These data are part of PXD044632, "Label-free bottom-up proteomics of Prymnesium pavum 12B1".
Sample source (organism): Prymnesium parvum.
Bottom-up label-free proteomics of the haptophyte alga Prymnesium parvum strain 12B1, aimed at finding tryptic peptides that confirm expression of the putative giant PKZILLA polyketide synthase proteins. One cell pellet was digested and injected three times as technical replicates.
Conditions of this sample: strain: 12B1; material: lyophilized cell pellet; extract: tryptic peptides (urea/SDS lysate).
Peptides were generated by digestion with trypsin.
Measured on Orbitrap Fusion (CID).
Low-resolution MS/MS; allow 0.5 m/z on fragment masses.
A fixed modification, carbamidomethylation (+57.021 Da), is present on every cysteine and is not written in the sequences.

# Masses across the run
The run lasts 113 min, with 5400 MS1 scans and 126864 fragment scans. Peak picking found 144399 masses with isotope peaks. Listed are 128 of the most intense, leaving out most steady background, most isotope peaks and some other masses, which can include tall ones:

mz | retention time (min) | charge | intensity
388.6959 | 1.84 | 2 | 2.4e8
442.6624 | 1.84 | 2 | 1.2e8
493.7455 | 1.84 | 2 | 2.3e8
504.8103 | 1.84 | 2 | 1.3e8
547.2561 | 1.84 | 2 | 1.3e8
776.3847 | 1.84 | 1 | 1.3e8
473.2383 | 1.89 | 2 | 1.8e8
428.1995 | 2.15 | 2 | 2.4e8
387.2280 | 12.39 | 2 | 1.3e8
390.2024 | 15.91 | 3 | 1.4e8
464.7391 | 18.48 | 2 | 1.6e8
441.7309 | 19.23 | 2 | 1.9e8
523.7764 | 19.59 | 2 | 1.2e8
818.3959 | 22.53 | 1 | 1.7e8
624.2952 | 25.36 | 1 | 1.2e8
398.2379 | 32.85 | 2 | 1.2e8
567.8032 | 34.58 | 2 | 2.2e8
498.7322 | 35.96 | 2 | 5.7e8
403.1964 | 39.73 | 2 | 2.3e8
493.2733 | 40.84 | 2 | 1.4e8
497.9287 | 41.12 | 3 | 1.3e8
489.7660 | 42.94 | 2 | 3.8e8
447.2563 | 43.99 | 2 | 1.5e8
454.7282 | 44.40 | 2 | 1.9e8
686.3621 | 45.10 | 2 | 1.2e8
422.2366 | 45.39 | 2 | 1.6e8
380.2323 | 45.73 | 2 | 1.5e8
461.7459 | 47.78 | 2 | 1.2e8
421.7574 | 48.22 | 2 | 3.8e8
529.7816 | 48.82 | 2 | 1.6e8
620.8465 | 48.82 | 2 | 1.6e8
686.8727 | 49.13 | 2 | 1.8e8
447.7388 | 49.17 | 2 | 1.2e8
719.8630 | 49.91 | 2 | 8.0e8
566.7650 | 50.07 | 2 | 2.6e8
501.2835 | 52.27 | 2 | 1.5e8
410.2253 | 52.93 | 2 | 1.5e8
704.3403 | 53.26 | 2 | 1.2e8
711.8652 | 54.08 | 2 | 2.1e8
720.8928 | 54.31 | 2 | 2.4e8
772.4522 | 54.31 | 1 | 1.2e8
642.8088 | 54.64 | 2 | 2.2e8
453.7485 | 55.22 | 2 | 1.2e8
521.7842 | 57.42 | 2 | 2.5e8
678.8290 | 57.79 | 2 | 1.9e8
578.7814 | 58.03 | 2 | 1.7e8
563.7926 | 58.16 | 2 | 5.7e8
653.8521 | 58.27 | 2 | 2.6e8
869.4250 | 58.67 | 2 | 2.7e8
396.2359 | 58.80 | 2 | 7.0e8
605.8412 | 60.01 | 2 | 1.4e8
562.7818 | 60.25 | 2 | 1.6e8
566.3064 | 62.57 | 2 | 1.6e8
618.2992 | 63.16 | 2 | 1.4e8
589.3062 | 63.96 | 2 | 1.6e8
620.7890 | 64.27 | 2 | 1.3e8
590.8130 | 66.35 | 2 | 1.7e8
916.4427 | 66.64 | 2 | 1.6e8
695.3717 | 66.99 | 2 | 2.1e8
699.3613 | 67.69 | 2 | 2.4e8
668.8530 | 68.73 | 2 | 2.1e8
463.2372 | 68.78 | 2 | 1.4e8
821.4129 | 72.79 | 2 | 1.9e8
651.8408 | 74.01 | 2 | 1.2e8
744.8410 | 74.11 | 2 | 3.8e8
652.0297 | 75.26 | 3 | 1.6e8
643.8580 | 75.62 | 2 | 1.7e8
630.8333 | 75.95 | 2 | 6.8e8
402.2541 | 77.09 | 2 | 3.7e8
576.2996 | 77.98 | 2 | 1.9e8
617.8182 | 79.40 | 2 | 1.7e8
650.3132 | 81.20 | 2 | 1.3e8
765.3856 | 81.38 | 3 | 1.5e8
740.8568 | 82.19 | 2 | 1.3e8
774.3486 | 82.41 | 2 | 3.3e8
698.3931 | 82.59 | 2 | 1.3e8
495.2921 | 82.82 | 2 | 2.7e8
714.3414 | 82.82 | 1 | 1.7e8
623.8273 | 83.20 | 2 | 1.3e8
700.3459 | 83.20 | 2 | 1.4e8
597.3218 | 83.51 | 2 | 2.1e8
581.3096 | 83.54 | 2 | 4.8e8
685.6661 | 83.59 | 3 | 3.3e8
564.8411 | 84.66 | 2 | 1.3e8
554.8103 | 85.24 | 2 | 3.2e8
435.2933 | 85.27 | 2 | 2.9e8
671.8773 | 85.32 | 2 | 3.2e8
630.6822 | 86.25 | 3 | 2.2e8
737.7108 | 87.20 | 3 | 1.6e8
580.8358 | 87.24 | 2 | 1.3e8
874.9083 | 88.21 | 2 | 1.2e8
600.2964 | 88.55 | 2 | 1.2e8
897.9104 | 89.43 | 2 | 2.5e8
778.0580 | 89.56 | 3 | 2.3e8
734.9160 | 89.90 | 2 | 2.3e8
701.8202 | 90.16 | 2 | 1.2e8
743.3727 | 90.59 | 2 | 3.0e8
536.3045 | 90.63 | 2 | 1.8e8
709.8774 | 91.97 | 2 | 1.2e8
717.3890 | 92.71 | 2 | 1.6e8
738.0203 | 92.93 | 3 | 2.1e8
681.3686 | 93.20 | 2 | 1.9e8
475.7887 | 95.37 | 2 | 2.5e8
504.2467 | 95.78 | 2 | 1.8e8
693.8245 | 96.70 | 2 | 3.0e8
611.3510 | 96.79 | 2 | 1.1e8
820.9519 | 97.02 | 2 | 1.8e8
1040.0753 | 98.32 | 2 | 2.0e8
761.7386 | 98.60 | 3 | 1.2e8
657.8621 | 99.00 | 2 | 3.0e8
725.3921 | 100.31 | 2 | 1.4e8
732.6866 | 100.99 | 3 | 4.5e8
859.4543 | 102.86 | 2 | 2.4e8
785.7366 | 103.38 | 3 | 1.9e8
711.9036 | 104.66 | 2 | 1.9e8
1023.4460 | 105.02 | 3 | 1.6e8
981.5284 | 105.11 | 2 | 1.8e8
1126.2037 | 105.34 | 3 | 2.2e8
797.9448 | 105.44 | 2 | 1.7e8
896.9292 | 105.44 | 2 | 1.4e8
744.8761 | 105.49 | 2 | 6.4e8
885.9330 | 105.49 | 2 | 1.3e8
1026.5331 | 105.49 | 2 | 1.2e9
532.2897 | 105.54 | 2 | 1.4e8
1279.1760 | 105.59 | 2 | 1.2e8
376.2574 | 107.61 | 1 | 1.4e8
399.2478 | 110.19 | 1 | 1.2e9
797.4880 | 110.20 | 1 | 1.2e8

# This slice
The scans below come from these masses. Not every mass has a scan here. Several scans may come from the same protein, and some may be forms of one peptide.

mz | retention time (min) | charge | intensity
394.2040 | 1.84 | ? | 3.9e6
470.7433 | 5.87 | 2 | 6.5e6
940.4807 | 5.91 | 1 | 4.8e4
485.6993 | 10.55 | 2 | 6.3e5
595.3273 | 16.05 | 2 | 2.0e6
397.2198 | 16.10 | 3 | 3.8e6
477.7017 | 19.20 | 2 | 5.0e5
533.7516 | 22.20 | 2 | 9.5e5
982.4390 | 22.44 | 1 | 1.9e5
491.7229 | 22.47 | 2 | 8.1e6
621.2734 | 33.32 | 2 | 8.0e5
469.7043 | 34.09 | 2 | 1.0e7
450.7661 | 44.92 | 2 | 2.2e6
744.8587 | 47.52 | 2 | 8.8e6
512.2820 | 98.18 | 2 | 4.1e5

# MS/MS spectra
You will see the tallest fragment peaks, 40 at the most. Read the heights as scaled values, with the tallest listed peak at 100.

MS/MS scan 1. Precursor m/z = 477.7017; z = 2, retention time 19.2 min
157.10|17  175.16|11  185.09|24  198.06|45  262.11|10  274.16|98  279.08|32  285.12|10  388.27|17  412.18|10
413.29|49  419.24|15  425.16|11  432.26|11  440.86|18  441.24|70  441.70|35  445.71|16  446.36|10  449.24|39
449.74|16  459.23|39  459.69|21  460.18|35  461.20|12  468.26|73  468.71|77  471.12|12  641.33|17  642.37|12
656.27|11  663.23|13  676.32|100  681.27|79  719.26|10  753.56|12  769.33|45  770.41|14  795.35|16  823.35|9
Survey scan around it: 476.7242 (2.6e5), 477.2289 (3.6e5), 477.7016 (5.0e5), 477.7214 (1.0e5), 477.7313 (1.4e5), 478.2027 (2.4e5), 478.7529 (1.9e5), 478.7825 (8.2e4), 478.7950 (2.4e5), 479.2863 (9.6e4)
Peptide call: MM(ox)GTEDVR
P(correct): 0.95
Source protein: 60S ribosomal protein L31 (AB1Y20_016832, A0AB34I946)
Peaks accounted for: y6 = 676.32; y2 = 274.16; b6 = 681.27; precursor-H2O^2 = 468.71; b2 = 279.08; y1-H2O = 157.10; b4-H2O = 419.24; b6-H2O = 663.23; y1 = 175.16; y7^2 = 412.18; y7 = 823.35

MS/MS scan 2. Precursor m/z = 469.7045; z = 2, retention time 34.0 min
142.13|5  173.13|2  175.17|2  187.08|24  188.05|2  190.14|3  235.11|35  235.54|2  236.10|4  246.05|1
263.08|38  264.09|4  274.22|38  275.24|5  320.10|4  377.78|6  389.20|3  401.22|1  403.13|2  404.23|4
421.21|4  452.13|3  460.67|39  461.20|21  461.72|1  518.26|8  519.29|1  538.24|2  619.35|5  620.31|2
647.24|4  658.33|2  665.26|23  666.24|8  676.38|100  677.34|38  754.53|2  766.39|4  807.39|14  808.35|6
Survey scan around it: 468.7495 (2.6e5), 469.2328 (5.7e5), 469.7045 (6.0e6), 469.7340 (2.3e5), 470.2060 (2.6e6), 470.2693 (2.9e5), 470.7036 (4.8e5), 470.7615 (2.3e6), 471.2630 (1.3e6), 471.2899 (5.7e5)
Against scan 1, this peptide measures about 15.99 Da lighter. Shared peaks include scan 1's y1, y2 and y6. Shifted by that mass: scan 1's b2 to 263.08, b6 to 665.26, y7 to 807.39.
Peptide call: MMGTEDVR
P(correct): 0.99
Source protein: 60S ribosomal protein L31 (AB1Y20_016832, A0AB34I946)
Peaks accounted for: y6 = 676.38; precursor-H2O^2 = 460.67; b2 = 263.08; y2 = 274.22; y6+i = 677.34; a2 = 235.11; b6 = 665.26; y7 = 807.39; b6+i = 666.24; y4 = 518.26; y7+i = 808.35; y5 = 619.35; b4 = 421.21; b3 = 320.10; b6-H2O = 647.24; y3 = 389.20; y1 = 175.17; b4-H2O = 403.13; y5+i = 620.31; y6-H2O = 658.33; y4+i = 519.29

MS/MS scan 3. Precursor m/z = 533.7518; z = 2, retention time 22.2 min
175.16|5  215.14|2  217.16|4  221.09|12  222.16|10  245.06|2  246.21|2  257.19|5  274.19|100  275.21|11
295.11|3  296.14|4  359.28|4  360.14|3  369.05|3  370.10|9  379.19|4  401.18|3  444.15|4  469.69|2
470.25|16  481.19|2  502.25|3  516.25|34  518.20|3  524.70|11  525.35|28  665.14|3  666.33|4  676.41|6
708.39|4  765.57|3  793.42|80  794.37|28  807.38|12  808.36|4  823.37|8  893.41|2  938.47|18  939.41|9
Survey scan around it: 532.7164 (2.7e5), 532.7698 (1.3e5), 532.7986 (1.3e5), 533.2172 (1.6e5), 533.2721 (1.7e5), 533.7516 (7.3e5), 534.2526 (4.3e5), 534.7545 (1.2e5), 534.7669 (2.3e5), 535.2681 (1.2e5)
Relative to scan 2, the neutral mass is about 128.09 Da heavier. Shared peaks include scan 2's y1, y2, y4, y6 and y7. Moved by the same mass: that scan's b6 to 793.42 (b7 here).
Peptide call: KMMGTEDVR
P(correct): 0.99
Source protein: 60S ribosomal protein L31 (AB1Y20_016832, A0AB34I946)
Peaks accounted for: y2 = 274.19; b7 = 793.42; b7+i = 794.37; y8 = 938.47; y7 = 807.38; precursor-H2O^2 = 524.70; y8+i = 939.41; y6 = 676.41; y2-NH3 = 257.19; y1 = 175.16; y7+i = 808.36; y4 = 518.20; y8^2 = 469.69

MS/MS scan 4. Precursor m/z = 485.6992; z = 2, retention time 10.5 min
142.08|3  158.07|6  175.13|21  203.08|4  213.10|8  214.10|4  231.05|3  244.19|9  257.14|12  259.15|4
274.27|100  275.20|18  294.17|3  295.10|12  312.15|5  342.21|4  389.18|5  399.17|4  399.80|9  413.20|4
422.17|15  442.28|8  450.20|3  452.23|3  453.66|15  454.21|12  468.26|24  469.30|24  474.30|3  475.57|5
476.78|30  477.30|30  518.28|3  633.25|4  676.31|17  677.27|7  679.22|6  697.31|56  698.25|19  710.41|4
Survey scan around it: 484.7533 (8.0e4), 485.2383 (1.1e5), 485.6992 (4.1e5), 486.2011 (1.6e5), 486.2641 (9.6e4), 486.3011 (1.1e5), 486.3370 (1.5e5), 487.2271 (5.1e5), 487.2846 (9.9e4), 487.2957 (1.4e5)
Relative to scan 1, this peptide measures about 16.00 Da heavier. The peaks in common include scan 1's y1, y2 and y6. Shifted by that mass: scan 1's b2 to 295.10, b6 to 697.31.
Peptide call: M(ox)M(ox)GTEDVR
P(correct): 0.99
Source protein: 60S ribosomal protein L31 (AB1Y20_016832, A0AB34I946)
Peaks accounted for: y2 = 274.27; b6 = 697.31; precursor-H2O^2 = 476.78; y1 = 175.13; b6+i = 698.25; y6 = 676.31; b2 = 295.10; y2-NH3 = 257.14; y6+i = 677.27; y1-NH3 = 158.07; b6-H2O = 679.22; y3 = 389.18; y4 = 518.28

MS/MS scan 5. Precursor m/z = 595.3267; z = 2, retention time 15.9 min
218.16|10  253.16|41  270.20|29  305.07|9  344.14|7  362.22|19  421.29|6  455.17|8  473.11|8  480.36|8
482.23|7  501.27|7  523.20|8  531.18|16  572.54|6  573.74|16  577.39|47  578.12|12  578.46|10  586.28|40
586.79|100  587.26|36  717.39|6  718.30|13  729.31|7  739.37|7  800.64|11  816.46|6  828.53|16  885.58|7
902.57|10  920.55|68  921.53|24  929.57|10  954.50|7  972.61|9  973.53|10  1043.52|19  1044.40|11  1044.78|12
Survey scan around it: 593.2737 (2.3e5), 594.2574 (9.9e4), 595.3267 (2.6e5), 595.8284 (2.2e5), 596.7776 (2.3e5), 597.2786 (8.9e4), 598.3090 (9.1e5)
Peptide call: LRPSTSSVGSAK
P(correct): 0.99
Source protein: Uncharacterized protein (AB1Y20_010634, A0AB34IQ97)
Peaks accounted for: precursor-H2O^2 = 586.79; y10 = 920.55; b2-NH3 = 253.16; b2 = 270.20; y10+i = 921.53; b11 = 1043.52; y4 = 362.22; b8 = 828.53; y8-H2O = 718.30; b11+i = 1044.40; y2 = 218.16; y10-H2O = 902.57; b10 = 972.61; y3 = 305.07; b9 = 885.58; y4-H2O = 344.14; b10-H2O = 954.50; b7 = 729.31

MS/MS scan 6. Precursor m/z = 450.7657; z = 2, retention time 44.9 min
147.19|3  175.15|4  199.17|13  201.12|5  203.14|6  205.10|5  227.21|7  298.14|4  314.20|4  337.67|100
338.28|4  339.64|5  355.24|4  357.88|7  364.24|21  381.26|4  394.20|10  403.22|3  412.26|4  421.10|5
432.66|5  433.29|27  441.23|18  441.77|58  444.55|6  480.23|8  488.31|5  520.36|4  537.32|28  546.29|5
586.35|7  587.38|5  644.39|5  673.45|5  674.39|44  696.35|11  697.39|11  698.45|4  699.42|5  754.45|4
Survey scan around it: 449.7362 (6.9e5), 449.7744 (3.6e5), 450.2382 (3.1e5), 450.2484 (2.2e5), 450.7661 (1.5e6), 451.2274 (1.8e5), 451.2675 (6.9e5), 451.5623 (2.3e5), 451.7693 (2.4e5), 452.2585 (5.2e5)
Peptide call: LLHGVSFK
P(correct): 0.99
Source protein: 60S ribosomal protein L31 (AB1Y20_016832, A0AB34I946)
Peaks accounted for: y6^2 = 337.67; precursor-H2O^2 = 441.77; y6 = 674.39; y5 = 537.32; b3 = 364.24; a2 = 199.17; y7^2 = 394.20; y4 = 480.23; b2 = 227.21; y3 = 381.26; b5 = 520.36; b7 = 754.45; b4-H2O = 403.22; y1 = 147.19

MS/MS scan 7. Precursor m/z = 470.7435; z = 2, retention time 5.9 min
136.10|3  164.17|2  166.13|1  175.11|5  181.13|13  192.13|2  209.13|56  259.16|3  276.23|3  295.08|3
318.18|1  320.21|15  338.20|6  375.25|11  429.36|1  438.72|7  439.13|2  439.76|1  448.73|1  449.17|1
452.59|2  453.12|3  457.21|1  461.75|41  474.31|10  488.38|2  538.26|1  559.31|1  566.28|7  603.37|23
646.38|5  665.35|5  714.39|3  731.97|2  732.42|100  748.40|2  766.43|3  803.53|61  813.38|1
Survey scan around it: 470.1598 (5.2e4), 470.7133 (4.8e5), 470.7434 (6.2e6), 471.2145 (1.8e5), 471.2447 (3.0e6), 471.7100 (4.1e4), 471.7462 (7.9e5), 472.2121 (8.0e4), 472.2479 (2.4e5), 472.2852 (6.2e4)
Peptide call: HAEEVVTR
P(correct): 0.99
Source protein: 60S ribosomal protein L31 (AB1Y20_016832, A0AB34I946)
Peaks accounted for: y6 = 732.42; y7 = 803.53; b2 = 209.13; precursor-H2O^2 = 461.75; y5 = 603.37; b3-H2O = 320.21; a2 = 181.13; y3 = 375.25; y4 = 474.31; b5 = 566.28; b3 = 338.20; b6 = 665.35; y1 = 175.11; y2 = 276.23; b7 = 766.43; y2-NH3 = 259.16; y6-H2O = 714.39; b2-NH3 = 192.13; b7-H2O = 748.40; b4-H2O = 449.17

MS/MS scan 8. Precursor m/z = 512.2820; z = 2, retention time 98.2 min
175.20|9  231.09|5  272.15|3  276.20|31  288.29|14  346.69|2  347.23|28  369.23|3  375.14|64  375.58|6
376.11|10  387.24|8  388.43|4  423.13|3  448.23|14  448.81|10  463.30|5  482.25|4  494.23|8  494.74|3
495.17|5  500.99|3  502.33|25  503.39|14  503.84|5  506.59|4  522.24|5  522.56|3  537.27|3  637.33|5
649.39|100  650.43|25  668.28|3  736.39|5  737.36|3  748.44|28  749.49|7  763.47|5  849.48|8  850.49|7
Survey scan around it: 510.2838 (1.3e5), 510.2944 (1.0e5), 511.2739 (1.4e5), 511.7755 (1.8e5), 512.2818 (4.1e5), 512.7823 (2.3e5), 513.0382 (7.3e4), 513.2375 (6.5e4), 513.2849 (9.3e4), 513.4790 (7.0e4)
Peptide call: AGFVFDVIR
P(correct): 0.99
Source protein: Plastid lipid-associated protein/fibrillin conserved domain-containing protein (AB1Y20_010381, A0AB34IR83)
Peaks accounted for: y5 = 649.39; b4 = 375.14; b3 = 276.20; a4 = 347.23; y6 = 748.44; y5+i = 650.43; y4 = 502.33; y2 = 288.29; y7^2 = 448.23; y1 = 175.20; b8 = 849.48; y3 = 387.24; y6+i = 749.49; b6 = 637.33; b5 = 522.24; b7 = 736.39; b7+i = 737.36; y3-H2O = 369.23

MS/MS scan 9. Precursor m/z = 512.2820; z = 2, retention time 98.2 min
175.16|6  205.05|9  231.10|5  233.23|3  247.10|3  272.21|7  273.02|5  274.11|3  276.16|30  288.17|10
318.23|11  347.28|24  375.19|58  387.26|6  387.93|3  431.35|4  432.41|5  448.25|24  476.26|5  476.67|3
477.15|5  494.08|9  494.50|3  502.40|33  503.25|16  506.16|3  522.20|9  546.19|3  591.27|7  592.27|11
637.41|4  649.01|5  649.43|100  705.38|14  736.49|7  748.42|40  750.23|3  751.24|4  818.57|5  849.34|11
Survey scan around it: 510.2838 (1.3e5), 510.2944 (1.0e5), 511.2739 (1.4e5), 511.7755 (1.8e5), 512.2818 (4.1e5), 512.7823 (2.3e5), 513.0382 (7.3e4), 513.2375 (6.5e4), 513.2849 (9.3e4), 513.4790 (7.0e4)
The same precursor as scan 8 and at about the same time. The peaks in common include that scan's b8, y1, y2, y3, y4, y5, y6 and y7^2.
Peptide call: AGFVFDVIR
P(correct): 0.99
Source protein: Plastid lipid-associated protein/fibrillin conserved domain-containing protein (AB1Y20_010381, A0AB34IR83)
Peaks accounted for: y5 = 649.43; b4 = 375.19; y6 = 748.42; y4 = 502.40; b3 = 276.16; a4 = 347.28; y7^2 = 448.25; b8 = 849.34; y2 = 288.17; b5 = 522.20; b7 = 736.49; y3 = 387.26; y1 = 175.16; b6 = 637.41

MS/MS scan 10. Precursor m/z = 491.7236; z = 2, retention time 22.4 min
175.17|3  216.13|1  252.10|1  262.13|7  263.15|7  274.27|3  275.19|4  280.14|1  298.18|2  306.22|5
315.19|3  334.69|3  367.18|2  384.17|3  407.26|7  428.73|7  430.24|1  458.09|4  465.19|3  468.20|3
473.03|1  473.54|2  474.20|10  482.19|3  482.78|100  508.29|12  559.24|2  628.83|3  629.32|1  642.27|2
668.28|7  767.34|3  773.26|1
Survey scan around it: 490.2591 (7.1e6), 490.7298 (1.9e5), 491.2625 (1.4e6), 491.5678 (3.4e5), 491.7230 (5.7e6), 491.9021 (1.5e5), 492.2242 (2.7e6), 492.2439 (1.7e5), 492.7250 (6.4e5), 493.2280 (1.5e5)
Peptide call: QSVCTTMR
P(correct): 0.99
Source protein: Uncharacterized protein (AB1Y20_017023, A0AB34IB99)
Peaks accounted for: precursor-H2O^2 = 482.78; y4 = 508.29; y5 = 668.28; y3 = 407.26; y2 = 306.22; y1 = 175.17; y6 = 767.34; y6^2 = 384.17; y5^2 = 334.69; b3 = 315.19; b5-NH3 = 559.24; b3-NH3 = 298.18; b2 = 216.13

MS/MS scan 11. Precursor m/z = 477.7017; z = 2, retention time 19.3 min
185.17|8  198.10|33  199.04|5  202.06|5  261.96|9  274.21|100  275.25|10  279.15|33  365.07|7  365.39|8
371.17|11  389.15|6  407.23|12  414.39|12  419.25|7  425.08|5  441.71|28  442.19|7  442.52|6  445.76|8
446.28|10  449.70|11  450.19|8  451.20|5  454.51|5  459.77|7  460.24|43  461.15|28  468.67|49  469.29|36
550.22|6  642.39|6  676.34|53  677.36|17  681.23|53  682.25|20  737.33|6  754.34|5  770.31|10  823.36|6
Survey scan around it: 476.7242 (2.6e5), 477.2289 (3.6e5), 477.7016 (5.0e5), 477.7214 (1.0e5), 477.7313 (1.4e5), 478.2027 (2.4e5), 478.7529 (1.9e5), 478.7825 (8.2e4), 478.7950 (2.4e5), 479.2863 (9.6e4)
Same precursor as scan 1 and at about the same time. Recurring here: scan 1's b2, b6, y2, y6 and y7.
Peptide call: MM(ox)GTEDVR
P(correct): 0.80
Runners-up: M(ox)MGTEDVR [0.20]
Localization is not certain.
Source protein: 60S ribosomal protein L31 (AB1Y20_016832, A0AB34I946)
Peaks accounted for, assuming the first: y2 = 274.21; b6 = 681.23; y6 = 676.34; precursor-H2O^2 = 468.67; b2 = 279.15; b6+i = 682.25; y6+i = 677.36; y3-H2O = 371.17; b4-H2O = 419.25; y3 = 389.15; y7 = 823.36

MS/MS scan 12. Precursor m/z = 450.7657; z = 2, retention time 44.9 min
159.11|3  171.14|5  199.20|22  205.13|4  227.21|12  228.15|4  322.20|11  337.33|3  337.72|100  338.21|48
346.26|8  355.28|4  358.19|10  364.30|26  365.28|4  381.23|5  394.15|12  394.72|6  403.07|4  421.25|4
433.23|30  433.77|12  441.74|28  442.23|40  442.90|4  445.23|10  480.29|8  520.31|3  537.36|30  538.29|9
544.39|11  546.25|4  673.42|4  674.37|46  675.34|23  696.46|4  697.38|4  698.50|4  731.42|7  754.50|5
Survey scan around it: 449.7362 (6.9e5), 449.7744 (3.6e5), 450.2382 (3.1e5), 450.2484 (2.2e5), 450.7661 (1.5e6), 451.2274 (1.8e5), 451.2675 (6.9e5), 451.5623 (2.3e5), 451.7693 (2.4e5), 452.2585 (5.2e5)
The same precursor as scan 6 and at about the same time. The peaks in common include that scan's b3, b7, y3, y4, y5, y6, y6^2 and y7^2.
Peptide call: LLHGVSFK
P(correct): 0.99
Source protein: 60S ribosomal protein L31 (AB1Y20_016832, A0AB34I946)
Peaks accounted for: y6^2 = 337.72; y6 = 674.37; precursor-H2O^2 = 442.23; y5 = 537.36; b3 = 364.30; y6+i = 675.34; a2 = 199.20; b2 = 227.21; y7^2 = 394.15; y5+i = 538.29; y4 = 480.29; b3-H2O = 346.26; b7 = 754.50; y3 = 381.23; b3+i = 365.28; b4 = 421.25

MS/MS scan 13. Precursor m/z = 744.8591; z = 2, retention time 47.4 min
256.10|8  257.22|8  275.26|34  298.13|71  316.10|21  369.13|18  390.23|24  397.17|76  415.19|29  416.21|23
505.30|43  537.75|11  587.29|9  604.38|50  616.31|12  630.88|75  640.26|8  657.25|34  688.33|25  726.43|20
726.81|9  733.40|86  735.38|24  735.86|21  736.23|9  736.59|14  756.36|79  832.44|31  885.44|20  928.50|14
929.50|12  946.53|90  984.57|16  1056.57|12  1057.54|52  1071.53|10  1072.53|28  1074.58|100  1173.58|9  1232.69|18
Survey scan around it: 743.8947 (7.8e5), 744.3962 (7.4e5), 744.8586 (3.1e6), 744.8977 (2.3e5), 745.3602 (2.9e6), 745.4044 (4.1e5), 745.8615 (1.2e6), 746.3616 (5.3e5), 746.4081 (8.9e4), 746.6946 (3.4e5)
Peptide call: (ac)-ADSVQNVEVDDKK
P(correct): 0.99
Source protein: Uncharacterized protein (AB1Y20_010634, A0AB34IQ97)
Peaks accounted for: y9 = 1074.58; y8 = 946.53; y6 = 733.40; b7 = 756.36; b4-H2O = 397.17; y11^2 = 630.88; b3-H2O = 298.13; y9-NH3 = 1057.54; y5 = 604.38; y4 = 505.30; y2 = 275.26; b6 = 657.25; y7 = 832.44; b4 = 415.19; y12^2 = 688.33; y3 = 390.23; precursor-H2O^2 = 735.86; b3 = 316.10; b8 = 885.44; b9 = 984.57; y8-H2O = 928.50; y9-H2O = 1056.57; y9^2 = 537.75; a10 = 1071.53; y10 = 1173.58; y5-NH3 or y10^2 = 587.29; y2-H2O = 257.22; b6-NH3 = 640.26

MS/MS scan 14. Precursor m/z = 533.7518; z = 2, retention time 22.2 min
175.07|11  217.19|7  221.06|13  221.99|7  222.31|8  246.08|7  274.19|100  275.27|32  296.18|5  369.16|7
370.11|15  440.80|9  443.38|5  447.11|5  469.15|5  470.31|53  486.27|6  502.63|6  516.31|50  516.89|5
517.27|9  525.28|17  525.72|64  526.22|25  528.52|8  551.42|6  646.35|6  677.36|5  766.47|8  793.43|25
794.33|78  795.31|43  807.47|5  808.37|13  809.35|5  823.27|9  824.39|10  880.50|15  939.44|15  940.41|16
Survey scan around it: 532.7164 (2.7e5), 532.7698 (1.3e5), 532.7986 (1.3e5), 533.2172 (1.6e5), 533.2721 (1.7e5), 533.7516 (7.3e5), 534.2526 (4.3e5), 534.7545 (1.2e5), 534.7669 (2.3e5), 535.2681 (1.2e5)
The same precursor as scan 3 and at about the same time. The peaks in common include scan 3's b7, y1, y2 and y7.
Peptide call: KMMGTEDVR
P(correct): 0.90
Source protein: 60S ribosomal protein L31 (AB1Y20_016832, A0AB34I946)
Peaks accounted for: y2 = 274.19; precursor-NH3^2 = 525.72; b7 = 793.43; y1 = 175.07; y7 = 807.47

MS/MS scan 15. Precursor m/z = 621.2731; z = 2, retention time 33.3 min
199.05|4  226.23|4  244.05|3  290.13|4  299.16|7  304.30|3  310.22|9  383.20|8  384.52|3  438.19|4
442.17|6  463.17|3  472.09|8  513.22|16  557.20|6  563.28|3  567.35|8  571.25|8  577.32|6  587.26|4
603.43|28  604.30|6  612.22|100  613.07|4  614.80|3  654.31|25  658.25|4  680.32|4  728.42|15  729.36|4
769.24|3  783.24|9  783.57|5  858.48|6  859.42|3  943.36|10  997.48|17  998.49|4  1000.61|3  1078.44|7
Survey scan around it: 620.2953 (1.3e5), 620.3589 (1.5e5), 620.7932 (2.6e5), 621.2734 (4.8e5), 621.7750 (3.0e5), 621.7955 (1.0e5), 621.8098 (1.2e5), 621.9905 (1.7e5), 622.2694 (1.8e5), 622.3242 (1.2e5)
Peptide call: QGLCESEQYK
P(correct): 0.99
Source protein: ShKT domain-containing protein (AB1Y20_020668, A0AB34JY15)
Peaks accounted for: precursor-H2O^2 = 612.22; y5 = 654.31; y7 = 943.36; y6 = 783.24; y2 = 310.22; y7^2 = 472.09; y4 = 567.35; y6-H2O^2 = 383.20; b5-NH3 = 571.25; b9-NH3 = 1078.44; b3 = 299.16; b4-NH3 = 442.17; y9^2 = 557.20; y3 = 438.19; b6-NH3 = 658.25

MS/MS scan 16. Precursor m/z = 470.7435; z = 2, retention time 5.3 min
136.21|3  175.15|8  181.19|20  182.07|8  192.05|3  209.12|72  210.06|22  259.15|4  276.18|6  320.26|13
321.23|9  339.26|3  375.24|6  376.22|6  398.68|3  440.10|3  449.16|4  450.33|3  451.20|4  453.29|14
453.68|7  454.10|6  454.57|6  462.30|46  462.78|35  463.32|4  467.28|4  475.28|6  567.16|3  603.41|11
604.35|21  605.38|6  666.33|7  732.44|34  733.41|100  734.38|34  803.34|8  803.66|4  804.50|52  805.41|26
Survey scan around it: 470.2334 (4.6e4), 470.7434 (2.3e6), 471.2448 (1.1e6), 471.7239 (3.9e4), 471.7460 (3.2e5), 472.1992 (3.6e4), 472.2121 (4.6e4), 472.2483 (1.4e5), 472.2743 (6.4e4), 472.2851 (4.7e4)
Same precursor as scan 7. Recurring here: scan 7's b2, y1, y2, y3, y5 and y6.
Peptide call: HAEEVVTR
P(correct): 0.99
Source protein: 60S ribosomal protein L31 (AB1Y20_016832, A0AB34I946)
Peaks accounted for: b2 = 209.12; y6 = 732.44; a2 = 181.19; b3-H2O = 320.26; y5 = 603.41; y1 = 175.15; y2 = 276.18; y3 = 375.24; y2-NH3 = 259.15; b4-H2O = 449.16; b4 = 467.28; b2-NH3 = 192.05

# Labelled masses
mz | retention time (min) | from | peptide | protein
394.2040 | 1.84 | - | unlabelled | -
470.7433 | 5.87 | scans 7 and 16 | HAEEVVTR | 60S ribosomal protein L31 (A0AB34I946)
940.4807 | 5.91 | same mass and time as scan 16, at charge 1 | HAEEVVTR | 60S ribosomal protein L31 (A0AB34I946)
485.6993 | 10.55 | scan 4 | M(ox)M(ox)GTEDVR | 60S ribosomal protein L31 (A0AB34I946)
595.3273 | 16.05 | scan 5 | LRPSTSSVGSAK | Uncharacterized protein (A0AB34IQ97)
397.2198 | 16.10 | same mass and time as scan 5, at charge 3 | LRPSTSSVGSAK | Uncharacterized protein (A0AB34IQ97)
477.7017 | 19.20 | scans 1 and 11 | MM(ox)GTEDVR | 60S ribosomal protein L31 (A0AB34I946)
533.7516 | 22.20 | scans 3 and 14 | KMMGTEDVR | 60S ribosomal protein L31 (A0AB34I946)
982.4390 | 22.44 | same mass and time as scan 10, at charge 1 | QSVCTTMR | Uncharacterized protein (A0AB34IB99)
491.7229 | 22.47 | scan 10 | QSVCTTMR | Uncharacterized protein (A0AB34IB99)
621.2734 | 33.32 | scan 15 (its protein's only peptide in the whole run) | QGLCESEQYK | ShKT domain-containing protein (A0AB34JY15) (rests on one peptide)
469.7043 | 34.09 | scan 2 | MMGTEDVR | 60S ribosomal protein L31 (A0AB34I946)
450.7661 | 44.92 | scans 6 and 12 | LLHGVSFK | 60S ribosomal protein L31 (A0AB34I946)
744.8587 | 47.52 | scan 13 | (ac)-ADSVQNVEVDDKK | Uncharacterized protein (A0AB34IQ97)
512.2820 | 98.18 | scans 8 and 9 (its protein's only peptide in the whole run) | AGFVFDVIR | Plastid lipid-associated protein/fibrillin conserved domain-containing protein (A0AB34IR83) (rests on one peptide)

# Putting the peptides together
- Scans 1, 2, 3, 4, 6, 7, 11, 12, 14 and 16: 4 peptides of 60S ribosomal protein L31 (AB1Y20_016832, A0AB34I946). These scans cover residues 12-19, 28-35 and 51-59 of its 122 residues.
- Scans 5 and 13: 2 peptides of Uncharacterized protein (AB1Y20_010634, A0AB34IQ97). These scans cover residues 2-14 and 143-154 of its 157 residues.